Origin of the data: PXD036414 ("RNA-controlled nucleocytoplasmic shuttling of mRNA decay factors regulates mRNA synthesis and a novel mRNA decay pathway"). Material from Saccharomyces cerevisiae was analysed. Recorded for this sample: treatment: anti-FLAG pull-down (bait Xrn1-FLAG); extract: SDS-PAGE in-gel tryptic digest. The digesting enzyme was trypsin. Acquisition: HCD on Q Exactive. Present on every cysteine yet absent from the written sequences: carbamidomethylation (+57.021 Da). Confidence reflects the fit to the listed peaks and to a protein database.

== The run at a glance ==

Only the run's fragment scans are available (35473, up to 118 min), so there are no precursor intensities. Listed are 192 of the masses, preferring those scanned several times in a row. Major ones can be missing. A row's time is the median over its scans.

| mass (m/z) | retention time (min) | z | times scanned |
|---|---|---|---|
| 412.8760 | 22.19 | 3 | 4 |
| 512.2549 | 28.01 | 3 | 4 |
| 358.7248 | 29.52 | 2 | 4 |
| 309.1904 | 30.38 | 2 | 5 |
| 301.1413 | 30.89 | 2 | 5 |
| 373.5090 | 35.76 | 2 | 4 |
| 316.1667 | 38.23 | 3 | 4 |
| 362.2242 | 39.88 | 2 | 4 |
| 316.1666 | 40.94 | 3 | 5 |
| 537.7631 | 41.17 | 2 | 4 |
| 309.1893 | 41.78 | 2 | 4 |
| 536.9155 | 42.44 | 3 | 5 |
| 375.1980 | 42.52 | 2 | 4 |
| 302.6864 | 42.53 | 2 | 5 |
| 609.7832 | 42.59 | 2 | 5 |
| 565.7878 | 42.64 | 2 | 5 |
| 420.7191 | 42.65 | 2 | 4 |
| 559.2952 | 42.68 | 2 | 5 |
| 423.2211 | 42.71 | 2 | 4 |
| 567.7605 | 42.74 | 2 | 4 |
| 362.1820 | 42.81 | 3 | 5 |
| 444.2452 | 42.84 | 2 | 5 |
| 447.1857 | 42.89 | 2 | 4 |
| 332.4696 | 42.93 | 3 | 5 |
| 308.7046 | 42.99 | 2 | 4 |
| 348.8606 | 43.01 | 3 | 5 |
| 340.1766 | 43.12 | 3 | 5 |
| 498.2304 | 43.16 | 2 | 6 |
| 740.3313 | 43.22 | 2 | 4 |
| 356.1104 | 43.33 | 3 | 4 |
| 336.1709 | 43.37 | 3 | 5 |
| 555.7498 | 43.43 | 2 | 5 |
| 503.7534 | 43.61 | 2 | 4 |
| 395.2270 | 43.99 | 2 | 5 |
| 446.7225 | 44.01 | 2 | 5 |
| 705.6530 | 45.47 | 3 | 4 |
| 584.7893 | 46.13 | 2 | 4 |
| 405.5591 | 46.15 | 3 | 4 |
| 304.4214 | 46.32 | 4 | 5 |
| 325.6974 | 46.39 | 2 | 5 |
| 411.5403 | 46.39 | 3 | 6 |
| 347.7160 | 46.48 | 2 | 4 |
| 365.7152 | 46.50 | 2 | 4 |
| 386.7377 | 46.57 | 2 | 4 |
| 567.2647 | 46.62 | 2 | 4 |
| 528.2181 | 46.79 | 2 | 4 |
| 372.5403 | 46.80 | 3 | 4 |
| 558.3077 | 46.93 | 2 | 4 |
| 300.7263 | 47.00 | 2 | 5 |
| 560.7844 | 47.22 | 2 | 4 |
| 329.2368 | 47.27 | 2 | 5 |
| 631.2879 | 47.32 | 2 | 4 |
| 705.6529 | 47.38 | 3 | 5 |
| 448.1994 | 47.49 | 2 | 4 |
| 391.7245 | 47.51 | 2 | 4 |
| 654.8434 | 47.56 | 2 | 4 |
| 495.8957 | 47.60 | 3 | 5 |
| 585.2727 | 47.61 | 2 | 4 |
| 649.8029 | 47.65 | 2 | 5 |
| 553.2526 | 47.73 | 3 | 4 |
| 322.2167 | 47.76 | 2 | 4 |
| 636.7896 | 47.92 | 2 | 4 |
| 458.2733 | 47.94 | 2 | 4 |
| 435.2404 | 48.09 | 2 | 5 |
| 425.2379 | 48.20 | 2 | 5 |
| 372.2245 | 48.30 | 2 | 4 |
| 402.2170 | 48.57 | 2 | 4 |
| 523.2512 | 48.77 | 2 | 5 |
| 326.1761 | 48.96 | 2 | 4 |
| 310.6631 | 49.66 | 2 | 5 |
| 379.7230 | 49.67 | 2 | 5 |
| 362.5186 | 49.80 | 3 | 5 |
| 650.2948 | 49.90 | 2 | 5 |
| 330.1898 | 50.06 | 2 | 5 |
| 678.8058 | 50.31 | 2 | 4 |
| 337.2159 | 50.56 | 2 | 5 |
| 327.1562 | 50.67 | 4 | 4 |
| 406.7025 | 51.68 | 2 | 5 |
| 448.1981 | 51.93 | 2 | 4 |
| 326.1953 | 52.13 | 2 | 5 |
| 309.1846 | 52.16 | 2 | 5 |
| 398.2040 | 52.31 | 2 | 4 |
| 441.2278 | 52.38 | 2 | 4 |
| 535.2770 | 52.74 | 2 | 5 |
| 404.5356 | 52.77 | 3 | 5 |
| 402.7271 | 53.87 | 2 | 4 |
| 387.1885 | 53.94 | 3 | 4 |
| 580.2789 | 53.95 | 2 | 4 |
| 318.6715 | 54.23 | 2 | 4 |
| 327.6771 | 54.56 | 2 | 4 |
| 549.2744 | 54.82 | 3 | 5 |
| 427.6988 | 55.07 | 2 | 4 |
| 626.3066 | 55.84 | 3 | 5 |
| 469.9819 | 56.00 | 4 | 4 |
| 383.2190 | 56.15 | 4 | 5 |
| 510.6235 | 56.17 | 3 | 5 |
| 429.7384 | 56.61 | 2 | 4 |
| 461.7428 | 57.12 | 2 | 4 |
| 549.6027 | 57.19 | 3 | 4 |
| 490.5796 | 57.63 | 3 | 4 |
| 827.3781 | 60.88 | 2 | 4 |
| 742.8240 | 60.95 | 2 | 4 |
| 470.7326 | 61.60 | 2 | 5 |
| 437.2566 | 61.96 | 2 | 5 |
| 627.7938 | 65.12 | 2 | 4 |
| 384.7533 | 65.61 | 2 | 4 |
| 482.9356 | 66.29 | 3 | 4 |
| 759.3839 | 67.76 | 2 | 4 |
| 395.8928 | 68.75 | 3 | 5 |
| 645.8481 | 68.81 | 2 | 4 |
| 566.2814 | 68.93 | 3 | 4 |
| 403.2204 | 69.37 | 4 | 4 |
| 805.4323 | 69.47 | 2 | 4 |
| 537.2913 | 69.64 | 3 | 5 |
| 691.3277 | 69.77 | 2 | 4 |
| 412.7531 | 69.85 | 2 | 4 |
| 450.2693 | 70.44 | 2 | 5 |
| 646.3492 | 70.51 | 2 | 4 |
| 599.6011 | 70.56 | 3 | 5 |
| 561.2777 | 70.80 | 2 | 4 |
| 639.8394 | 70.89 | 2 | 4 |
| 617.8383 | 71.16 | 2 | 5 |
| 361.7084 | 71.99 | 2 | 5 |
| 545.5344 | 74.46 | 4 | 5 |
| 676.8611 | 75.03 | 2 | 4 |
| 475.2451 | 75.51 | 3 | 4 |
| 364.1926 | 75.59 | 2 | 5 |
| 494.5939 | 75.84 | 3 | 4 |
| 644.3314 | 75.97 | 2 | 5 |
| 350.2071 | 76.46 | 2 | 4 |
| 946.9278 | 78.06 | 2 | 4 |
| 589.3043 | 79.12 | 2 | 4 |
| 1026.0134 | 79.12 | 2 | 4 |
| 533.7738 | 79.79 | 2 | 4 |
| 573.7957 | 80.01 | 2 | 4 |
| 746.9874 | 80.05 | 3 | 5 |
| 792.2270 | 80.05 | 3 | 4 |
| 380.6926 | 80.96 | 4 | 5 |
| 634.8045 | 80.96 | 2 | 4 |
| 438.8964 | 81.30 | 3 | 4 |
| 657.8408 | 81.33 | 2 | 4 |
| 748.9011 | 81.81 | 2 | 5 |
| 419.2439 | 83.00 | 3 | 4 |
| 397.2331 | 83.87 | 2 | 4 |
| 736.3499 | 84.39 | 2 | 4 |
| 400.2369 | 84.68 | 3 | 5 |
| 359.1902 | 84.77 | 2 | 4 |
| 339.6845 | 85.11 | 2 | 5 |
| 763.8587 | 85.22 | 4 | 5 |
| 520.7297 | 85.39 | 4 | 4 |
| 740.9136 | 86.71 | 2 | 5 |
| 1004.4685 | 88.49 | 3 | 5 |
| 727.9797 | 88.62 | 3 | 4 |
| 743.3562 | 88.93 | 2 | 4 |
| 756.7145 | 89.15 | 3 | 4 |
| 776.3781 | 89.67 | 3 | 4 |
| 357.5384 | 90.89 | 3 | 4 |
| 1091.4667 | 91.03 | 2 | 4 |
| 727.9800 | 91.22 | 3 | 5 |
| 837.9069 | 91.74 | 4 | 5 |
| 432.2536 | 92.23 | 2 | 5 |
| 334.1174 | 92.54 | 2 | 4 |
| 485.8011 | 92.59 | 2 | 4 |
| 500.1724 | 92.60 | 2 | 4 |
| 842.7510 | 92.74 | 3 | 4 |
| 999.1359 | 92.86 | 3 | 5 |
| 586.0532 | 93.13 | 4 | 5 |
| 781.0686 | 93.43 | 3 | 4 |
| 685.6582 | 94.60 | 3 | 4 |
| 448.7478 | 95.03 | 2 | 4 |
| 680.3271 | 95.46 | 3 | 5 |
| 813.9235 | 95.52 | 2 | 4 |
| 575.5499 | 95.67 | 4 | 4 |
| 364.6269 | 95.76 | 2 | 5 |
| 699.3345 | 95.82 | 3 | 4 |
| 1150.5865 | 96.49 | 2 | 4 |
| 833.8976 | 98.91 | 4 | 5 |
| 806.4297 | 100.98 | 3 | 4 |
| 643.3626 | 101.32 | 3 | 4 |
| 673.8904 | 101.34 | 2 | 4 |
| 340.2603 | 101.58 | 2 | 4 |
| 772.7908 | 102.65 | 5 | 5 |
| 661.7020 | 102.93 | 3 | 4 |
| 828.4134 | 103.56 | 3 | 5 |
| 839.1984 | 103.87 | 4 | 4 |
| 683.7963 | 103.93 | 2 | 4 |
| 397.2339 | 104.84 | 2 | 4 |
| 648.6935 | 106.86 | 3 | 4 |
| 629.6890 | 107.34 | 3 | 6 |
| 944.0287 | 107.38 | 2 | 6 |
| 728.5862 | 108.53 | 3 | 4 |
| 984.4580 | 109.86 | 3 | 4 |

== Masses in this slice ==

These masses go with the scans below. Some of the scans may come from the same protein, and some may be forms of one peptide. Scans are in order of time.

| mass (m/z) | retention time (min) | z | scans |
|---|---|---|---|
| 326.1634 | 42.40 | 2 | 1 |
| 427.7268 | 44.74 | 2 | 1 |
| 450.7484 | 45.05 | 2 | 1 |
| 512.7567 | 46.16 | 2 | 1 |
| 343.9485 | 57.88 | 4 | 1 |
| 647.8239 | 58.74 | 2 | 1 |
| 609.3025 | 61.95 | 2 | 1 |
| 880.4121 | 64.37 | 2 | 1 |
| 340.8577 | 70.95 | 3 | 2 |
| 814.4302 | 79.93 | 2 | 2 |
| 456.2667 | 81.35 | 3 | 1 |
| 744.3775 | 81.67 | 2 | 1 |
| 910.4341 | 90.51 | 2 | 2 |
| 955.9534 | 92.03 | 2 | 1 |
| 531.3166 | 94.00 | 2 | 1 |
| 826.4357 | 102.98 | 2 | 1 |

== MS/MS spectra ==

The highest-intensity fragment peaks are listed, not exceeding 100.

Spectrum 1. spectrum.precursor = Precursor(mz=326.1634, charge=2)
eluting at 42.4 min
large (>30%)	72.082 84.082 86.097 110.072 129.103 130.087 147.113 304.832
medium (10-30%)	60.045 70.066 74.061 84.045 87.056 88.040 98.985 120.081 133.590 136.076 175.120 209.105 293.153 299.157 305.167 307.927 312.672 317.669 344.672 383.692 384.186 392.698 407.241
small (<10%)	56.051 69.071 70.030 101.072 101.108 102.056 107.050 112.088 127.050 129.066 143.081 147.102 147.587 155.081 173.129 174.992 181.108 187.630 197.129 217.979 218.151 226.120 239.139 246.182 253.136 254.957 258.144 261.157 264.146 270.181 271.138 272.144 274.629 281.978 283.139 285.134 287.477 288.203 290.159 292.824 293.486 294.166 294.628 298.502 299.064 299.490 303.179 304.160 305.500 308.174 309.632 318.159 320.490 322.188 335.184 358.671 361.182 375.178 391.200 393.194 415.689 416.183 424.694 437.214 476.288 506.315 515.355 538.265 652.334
ID: no reliable match

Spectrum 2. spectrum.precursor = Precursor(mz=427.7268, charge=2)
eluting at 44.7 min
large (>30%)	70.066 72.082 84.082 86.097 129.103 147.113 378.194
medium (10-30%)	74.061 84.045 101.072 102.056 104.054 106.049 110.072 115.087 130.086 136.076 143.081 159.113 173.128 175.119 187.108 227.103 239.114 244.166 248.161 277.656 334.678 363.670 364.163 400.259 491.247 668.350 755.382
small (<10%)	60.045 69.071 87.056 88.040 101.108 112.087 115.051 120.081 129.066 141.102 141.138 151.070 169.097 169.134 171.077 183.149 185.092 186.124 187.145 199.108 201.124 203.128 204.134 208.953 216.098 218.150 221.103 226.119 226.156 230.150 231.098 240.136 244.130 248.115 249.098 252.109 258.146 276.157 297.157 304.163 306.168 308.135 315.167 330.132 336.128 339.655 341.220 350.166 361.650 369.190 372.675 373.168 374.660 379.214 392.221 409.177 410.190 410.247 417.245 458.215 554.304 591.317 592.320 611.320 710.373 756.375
ID: VSGGHLER (prob. 99%)
Protein: Replication factor C subunit 1 (RFC1, P38630)
Identified fragments: 175.119 y1+, 304.163 y2+, 417.245 y3+, 554.304 y4+, 277.656 y4++, 611.320 y5+, 306.168 y5++, 668.350 y6+, 334.678 y6++, 755.382 y7+, 378.194 y7++, 187.108 b2+, 244.130 b3+, 297.157 y5-H2O++, 369.190 y7-H2O++, 169.097 b2-H2O+, 226.119 b3-H2O+, 159.113 a2+, 252.109 int GGH, 60.045 immonium S, 72.082 immonium V, 84.045 immonium E-H2O, 86.097 immonium L/I, 102.056 immonium E, 110.072 immonium H, 112.087 immonium R-NH3

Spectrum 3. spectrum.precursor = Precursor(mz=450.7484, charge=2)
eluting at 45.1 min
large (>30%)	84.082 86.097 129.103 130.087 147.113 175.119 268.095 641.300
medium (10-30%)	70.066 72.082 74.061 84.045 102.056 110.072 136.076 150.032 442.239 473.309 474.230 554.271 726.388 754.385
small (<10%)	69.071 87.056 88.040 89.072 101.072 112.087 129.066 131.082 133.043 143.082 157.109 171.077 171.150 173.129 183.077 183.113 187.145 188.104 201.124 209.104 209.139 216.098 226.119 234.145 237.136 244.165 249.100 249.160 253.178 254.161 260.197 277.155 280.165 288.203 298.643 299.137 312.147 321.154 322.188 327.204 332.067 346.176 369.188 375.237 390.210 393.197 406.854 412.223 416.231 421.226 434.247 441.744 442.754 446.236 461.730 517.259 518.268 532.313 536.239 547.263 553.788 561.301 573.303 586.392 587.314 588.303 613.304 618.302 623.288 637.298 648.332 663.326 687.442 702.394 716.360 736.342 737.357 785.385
ID: RPDANSIK (prob. 98%)
Protein: Replication factor C subunit 1 (RFC1, P38630)
Identified fragments: 147.113 y1+, 260.197 y2+, 532.313 y5+, 254.161 b2+, 369.188 b3+, 554.271 b5+, 641.300 b6+, 321.154 b6++, 754.385 b7+, 129.103 y1-H2O+, 130.087 y1-NH3+, 237.136 b2-NH3+, 623.288 b6-H2O+, 312.147 b6-H2O++, 737.357 b7-NH3+, 613.304 a6+, 726.388 a7+, 441.744 precursor-H2O++, 442.239 precursor-NH3++, 70.066 immonium P, 84.082 immonium K-NH3, 86.097 immonium L/I, 87.056 immonium N, 88.040 immonium D, 112.087 immonium R-NH3

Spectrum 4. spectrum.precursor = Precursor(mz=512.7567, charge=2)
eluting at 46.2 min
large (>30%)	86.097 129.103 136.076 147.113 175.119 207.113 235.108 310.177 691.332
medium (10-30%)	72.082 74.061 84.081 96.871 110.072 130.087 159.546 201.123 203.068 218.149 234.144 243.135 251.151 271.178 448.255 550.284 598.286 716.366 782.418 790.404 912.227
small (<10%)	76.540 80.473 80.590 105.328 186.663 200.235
ID: AYVGANTNSK (prob. 80%); alternatively something unlisted (prob. 20%)
Protein: Regulatory protein ADR1 (ADR1, P07248), if the peptide is right
Identified fragments: 147.113 y1+, 234.144 y2+, 691.332 y7+, 790.404 y8+, 235.108 b2+, 129.103 y1-H2O+, 130.087 y1-NH3+, 207.113 a2+, 72.082 immonium V, 74.061 immonium T, 84.081 immonium K-NH3, 136.076 immonium Y

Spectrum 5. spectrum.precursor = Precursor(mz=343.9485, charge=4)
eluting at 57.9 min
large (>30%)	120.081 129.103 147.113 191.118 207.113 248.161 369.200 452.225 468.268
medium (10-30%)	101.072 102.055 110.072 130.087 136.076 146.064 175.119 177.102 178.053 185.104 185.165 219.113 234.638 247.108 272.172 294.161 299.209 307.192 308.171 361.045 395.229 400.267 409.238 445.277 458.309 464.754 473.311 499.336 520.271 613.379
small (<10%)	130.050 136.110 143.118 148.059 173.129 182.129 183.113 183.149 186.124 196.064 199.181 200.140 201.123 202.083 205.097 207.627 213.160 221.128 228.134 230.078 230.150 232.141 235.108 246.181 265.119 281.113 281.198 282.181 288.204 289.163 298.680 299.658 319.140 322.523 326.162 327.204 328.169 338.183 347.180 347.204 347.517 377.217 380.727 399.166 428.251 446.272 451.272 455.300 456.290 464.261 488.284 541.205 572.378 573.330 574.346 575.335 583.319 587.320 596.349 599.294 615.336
ID: KAVEQGFNVKPR (prob. 99%)
Protein: V-type proton ATPase subunit B (VMA2, P16140)
Identified fragments: 175.119 y1+, 272.172 y2+, 400.267 y3+, 499.336 y4+, 613.379 y5+, 307.192 y5++, 380.727 y6++, 409.238 y7++, 587.320 y10++, 200.140 b2+, 299.209 b3+, 428.251 b4+, 596.349 y5-NH3+, 298.680 y5-NH3++, 464.754 y8-NH3++, 182.129 b2-H2O+, 183.113 b2-NH3+, 281.198 b3-H2O+, 282.181 b3-NH3+, 319.140 int GFN, 101.072 immonium Q, 102.055 immonium E, 120.081 immonium F

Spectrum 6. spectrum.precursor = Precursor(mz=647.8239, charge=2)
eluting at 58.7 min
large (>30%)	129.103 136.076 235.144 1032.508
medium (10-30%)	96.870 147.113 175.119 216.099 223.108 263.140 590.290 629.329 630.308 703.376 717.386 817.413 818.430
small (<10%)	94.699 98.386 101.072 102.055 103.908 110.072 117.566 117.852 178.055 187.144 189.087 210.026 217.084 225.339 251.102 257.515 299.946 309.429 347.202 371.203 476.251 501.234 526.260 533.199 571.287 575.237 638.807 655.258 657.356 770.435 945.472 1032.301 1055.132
ID: YVSQNLNETAR (prob. 99%)
Protein: Inhibitory regulator protein BUD2/CLA2 (BUD2, P33314)
Identified fragments: 175.119 y1+, 347.202 y3+, 476.251 y4+, 590.290 y5+, 703.376 y6+, 817.413 y7+, 945.472 y8+, 1032.508 y9+, 263.140 b2+, 575.237 b5-NH3+, 235.144 a2+, 216.099 int SQ, 101.072 immonium Q, 102.055 immonium E, 136.076 immonium Y

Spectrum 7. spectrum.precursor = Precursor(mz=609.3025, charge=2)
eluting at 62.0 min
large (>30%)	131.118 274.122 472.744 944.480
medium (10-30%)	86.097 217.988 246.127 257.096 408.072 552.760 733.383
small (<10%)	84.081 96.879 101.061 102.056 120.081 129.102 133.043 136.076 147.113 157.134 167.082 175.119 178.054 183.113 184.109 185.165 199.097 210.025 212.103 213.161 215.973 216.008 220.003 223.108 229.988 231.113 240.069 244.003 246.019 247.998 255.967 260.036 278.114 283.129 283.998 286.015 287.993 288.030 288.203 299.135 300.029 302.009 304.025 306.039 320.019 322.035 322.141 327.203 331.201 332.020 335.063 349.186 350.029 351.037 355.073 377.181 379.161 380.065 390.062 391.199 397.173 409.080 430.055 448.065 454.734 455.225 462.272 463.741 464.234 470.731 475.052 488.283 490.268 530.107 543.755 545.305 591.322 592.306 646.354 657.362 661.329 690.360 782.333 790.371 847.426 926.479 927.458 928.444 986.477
ID: LCPNSTGAELR (prob. 99%)
Protein: 26S proteasome regulatory subunit 7 homolog (RPT1, P33299)
Identified fragments: 175.119 y1+, 288.203 y2+, 488.283 y4+, 545.305 y5+, 646.354 y6+, 733.383 y7+, 847.426 y8+, 944.480 y9+, 472.744 y9++, 552.760 y10++, 274.122 b2+, 927.458 y9-NH3+, 463.741 y9-H2O++, 464.234 y9-NH3++, 543.755 y10-H2O++, 246.127 a2+, 184.109 int PN-CO, 212.103 int PN, 299.135 int PNS, 86.097 immonium L/I, 102.056 immonium E, 133.043 immonium C(cam)

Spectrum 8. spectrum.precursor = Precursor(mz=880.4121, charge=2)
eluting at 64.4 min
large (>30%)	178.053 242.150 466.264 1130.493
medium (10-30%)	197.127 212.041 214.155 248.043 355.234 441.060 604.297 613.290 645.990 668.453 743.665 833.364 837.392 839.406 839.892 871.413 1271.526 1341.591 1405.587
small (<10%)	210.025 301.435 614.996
ID: QLIAGM[Oxidation]PAEGGDGEAAEK (prob. 90%)
Protein: Replication factor C subunit 1 (RFC1, P38630)
Identified fragments: 604.297 y6+, 833.364 y9+, 1130.493 y12+, 1405.587 y15+, 242.150 b2+, 355.234 b3+, 1341.591 y15-CH4SO+, 466.264 b5-NH3+, 214.155 a2+, 871.413 precursor-H2O++

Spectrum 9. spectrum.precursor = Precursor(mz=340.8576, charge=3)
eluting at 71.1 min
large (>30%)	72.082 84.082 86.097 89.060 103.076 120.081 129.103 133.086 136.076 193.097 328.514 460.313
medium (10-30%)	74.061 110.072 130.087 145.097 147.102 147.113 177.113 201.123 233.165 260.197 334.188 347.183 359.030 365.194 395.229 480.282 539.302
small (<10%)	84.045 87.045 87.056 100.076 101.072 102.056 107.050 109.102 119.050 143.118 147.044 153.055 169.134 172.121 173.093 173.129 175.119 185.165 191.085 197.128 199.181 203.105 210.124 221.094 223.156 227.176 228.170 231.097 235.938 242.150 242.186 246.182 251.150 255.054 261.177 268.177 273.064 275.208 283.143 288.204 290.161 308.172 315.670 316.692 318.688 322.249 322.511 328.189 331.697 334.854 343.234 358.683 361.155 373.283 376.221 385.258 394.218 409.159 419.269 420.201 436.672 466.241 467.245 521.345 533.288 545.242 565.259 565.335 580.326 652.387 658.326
ID: unassigned

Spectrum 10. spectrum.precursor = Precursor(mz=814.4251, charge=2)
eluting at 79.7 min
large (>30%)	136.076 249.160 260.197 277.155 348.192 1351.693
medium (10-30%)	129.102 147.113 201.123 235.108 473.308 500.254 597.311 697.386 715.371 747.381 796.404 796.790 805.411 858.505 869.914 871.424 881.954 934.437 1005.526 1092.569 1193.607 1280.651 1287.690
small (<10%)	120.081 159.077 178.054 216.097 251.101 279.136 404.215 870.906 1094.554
ID: YLASTSM[Oxidation]GNTINVLK (prob. 99%)
Protein: Putative guanine nucleotide-exchange factor SED4 (SED4, P25365)
Identified fragments: 147.113 y1+, 260.197 y2+, 473.308 y4+, 858.505 y8+, 1092.569 y10+, 1193.607 y11+, 597.311 y11++, 1280.651 y12+, 1351.693 y13+, 277.155 b2+, 348.192 b3+, 129.102 y1-H2O+, 1287.690 y13-CH4SO+, 249.160 a2+, 805.411 precursor-H2O++, 159.077 int AS, 216.097 int NT, 136.076 immonium Y

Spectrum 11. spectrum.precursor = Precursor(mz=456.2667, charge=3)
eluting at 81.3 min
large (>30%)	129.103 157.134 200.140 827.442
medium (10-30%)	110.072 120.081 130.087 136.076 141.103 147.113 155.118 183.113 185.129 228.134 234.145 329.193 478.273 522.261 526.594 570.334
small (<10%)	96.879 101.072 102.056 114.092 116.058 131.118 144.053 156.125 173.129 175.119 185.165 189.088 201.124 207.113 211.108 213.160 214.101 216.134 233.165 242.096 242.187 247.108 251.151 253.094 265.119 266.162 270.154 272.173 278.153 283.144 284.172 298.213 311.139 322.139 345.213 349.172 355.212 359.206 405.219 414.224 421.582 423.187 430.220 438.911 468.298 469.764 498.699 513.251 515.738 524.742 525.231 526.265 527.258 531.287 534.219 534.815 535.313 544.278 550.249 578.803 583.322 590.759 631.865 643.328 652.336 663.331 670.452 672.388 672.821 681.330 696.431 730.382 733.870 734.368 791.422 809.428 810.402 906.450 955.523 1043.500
ID: NIALKPFDIAHK (prob. 99%)
Protein: Replication factor C subunit 1 (RFC1, P38630)
Identified fragments: 147.113 y1+, 284.172 y2+, 355.212 y3+, 468.298 y4+, 583.322 y5+, 827.442 y7+, 414.224 y7++, 478.273 y8++, 534.815 y9++, 570.334 y10++, 228.134 b2+, 129.103 y1-H2O+, 130.087 y1-NH3+, 266.162 y2-H2O+, 809.428 y7-H2O+, 405.219 y7-H2O++, 469.764 y8-NH3++, 211.108 b2-NH3+, 200.140 a2+, 298.213 int IAL, 544.278 int PFDIA, 110.072 immonium H, 120.081 immonium F, 535.313 y9++ isotope
Likely also present: NLQYFIHDKISNDSK (4+), giving 234.145 y2+, 349.172 y3+, 550.249 y5+, 663.331 y6+, 791.422 y7+, 906.450 y8+

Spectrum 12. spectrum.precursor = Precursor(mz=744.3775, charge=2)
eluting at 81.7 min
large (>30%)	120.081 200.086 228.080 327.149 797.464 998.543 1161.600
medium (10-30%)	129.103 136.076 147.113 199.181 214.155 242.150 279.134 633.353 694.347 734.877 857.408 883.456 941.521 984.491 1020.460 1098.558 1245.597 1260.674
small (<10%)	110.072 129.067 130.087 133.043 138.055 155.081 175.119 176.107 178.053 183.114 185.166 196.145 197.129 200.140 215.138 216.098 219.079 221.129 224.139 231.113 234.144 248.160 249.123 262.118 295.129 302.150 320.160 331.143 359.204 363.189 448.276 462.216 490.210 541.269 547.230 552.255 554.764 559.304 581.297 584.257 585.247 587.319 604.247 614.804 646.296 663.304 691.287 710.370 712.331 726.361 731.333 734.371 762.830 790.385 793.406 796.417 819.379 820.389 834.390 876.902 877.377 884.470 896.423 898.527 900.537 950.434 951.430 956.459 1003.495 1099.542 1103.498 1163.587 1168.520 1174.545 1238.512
ID: QLFNTSYGQSITK isolated at M+1 (prob. 85%); alternatively something unlisted (prob. 15%)
Protein: Transcriptional regulatory protein RCO1 (RCO1, Q04779)
Identified fragments: 147.113 y1+, 248.160 y2+, 448.276 y4+, 633.353 y6+, 796.417 y7+, 883.456 y8+, 984.491 y9+, 1098.558 y10+, 1245.597 y11+, 242.150 b2+, 129.103 y1-H2O+, 130.087 y1-NH3+, 559.304 y5-NH3+, 541.269 y10-NH3++, 614.804 y11-NH3++, 224.139 b2-H2O+, 214.155 a2+, 734.877 precursor-H2O++, 120.081 immonium F, 136.076 immonium Y

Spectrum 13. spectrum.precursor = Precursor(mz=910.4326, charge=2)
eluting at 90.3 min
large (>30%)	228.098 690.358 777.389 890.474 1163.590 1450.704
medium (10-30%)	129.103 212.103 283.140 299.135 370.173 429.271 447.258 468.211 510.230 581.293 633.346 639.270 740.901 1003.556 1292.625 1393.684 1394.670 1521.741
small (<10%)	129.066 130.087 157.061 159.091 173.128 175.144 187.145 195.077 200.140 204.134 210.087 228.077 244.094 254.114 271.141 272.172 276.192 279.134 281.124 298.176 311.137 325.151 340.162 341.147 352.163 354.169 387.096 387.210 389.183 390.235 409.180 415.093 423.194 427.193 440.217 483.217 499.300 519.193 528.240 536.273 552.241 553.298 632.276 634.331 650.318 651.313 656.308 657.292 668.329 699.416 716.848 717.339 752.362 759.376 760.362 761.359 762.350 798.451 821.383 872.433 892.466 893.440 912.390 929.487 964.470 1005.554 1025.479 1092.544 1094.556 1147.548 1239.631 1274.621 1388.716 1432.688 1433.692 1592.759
ID: no confident match

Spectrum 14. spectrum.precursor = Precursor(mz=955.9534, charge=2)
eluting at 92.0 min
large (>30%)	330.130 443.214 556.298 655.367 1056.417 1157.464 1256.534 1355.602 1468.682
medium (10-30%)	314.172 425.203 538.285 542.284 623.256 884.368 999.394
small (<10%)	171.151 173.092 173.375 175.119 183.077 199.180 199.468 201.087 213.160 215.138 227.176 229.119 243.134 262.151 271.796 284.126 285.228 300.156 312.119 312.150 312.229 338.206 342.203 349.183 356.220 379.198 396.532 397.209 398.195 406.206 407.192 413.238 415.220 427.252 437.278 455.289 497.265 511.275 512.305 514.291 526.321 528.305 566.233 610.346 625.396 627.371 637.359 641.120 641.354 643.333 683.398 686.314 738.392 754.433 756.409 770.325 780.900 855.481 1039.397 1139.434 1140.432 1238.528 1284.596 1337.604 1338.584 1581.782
ID: EAEILVVTGDNFGCGSSR (prob. 99%)
Protein: 3-isopropylmalate dehydratase (LEU1, P07264)
Identified fragments: 175.119 y1+, 262.151 y2+, 349.183 y3+, 406.206 y4+, 566.233 y5+, 623.256 y6+, 770.325 y7+, 884.368 y8+, 999.394 y9+, 1056.417 y10+, 1157.464 y11+, 1256.534 y12+, 1355.602 y13+, 1468.682 y14+, 1581.782 y15+, 201.087 b2+, 330.130 b3+, 443.214 b4+, 556.298 b5+, 655.367 b6+, 754.433 b7+, 855.481 b8+, 1039.397 y10-NH3+, 1140.432 y11-NH3+, 1238.528 y12-H2O+, 1338.584 y13-NH3+, 183.077 b2-H2O+, 312.119 b3-H2O+, 425.203 b4-H2O+, 538.285 b5-H2O+, 637.359 b6-H2O+, 173.092 a2+, 415.220 a4+, 528.305 a5+, 627.371 a6+, 199.180 int IL-CO, 213.160 int LV, 215.138 int EI-CO, 227.176 int IL, 243.134 int EI, 312.229 int LVV, 314.172 int AEI, 338.206 int EIL-H2O, 356.220 int EIL, 427.252 int AEIL, 455.289 int EILV

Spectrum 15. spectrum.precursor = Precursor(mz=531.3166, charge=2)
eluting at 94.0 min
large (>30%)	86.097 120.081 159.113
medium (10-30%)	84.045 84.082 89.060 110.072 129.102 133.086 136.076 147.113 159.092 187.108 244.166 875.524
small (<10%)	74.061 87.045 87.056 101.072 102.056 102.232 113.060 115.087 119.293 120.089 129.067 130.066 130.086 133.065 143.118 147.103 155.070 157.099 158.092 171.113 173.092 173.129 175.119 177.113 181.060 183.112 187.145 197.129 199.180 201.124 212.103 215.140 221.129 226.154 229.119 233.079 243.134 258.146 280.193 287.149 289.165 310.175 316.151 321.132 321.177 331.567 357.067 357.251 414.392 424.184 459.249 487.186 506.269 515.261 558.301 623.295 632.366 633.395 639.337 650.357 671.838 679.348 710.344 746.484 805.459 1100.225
ID: SVELLYLPK (prob. 99%)
Protein: tRNA wybutosine-synthesizing protein 4 (PPM2, Q08282)
Identified fragments: 147.113 y1+, 244.166 y2+, 357.251 y3+, 633.395 y5+, 746.484 y6+, 875.524 y7+, 187.108 b2+, 316.151 b3+, 129.102 y1-H2O+, 130.086 y1-NH3+, 226.154 y2-H2O+, 159.113 a2+, 84.045 immonium E-H2O, 84.082 immonium K-NH3, 86.097 immonium L/I, 102.056 immonium E, 136.076 immonium Y

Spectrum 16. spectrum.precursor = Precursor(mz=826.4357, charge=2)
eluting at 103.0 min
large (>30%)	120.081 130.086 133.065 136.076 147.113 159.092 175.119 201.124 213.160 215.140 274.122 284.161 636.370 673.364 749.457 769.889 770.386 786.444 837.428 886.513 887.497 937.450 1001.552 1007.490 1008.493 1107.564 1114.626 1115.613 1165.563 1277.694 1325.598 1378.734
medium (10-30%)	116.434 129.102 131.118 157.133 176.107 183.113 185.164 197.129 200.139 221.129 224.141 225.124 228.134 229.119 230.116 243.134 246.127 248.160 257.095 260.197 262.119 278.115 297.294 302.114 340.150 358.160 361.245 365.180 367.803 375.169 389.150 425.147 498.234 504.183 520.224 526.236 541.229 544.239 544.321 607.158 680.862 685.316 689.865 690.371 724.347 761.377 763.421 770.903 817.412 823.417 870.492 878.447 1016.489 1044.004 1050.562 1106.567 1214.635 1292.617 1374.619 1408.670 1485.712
ID: no peptide assigned
Some peaks fit a peptide that may have been co-isolated: EIDWVEDSLLSDTK (2+), giving 147.113 y1+, 243.134 b2+, 248.160 y2+, 358.160 b3+, 544.239 b4+, 763.421 y7+, 878.447 y8+, 1007.490 y9+

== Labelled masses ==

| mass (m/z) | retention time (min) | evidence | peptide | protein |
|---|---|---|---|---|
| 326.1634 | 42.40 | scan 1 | unlabelled | - |
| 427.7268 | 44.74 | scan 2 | VSGGHLER | RFC1 |
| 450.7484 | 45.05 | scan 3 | RPDANSIK | RFC1 |
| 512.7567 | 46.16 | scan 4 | AYVGANTNSK (uncertain) | ADR1, if the peptide is right |
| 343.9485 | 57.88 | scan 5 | KAVEQGFNVKPR | VMA2 |
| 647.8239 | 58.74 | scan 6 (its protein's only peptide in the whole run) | YVSQNLNETAR | BUD2 (rests on one peptide) |
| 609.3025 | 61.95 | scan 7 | LCPNSTGAELR | RPT1 |
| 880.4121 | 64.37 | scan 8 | QLIAGM[Oxidation]PAEGGDGEAAEK | RFC1 |
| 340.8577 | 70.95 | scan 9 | unlabelled | - |
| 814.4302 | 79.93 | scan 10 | YLASTSM[Oxidation]GNTINVLK | SED4 |
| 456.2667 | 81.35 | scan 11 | NIALKPFDIAHK | RFC1 |
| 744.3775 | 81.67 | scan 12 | QLFNTSYGQSITK isolated at M+1 | RCO1 |
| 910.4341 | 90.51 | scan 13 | unlabelled | - |
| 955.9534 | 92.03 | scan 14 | EAEILVVTGDNFGCGSSR | LEU1 |
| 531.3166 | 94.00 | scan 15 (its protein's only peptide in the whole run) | SVELLYLPK | PPM2 (rests on one peptide) |
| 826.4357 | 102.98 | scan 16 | unlabelled | - |

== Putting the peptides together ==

- Scans 2, 3, 8 and 11: 4 peptides of Replication factor C subunit 1 (RFC1, P38630). These scans cover residues 228-245, 280-287, 477-484 and 546-557 of its 861 residues.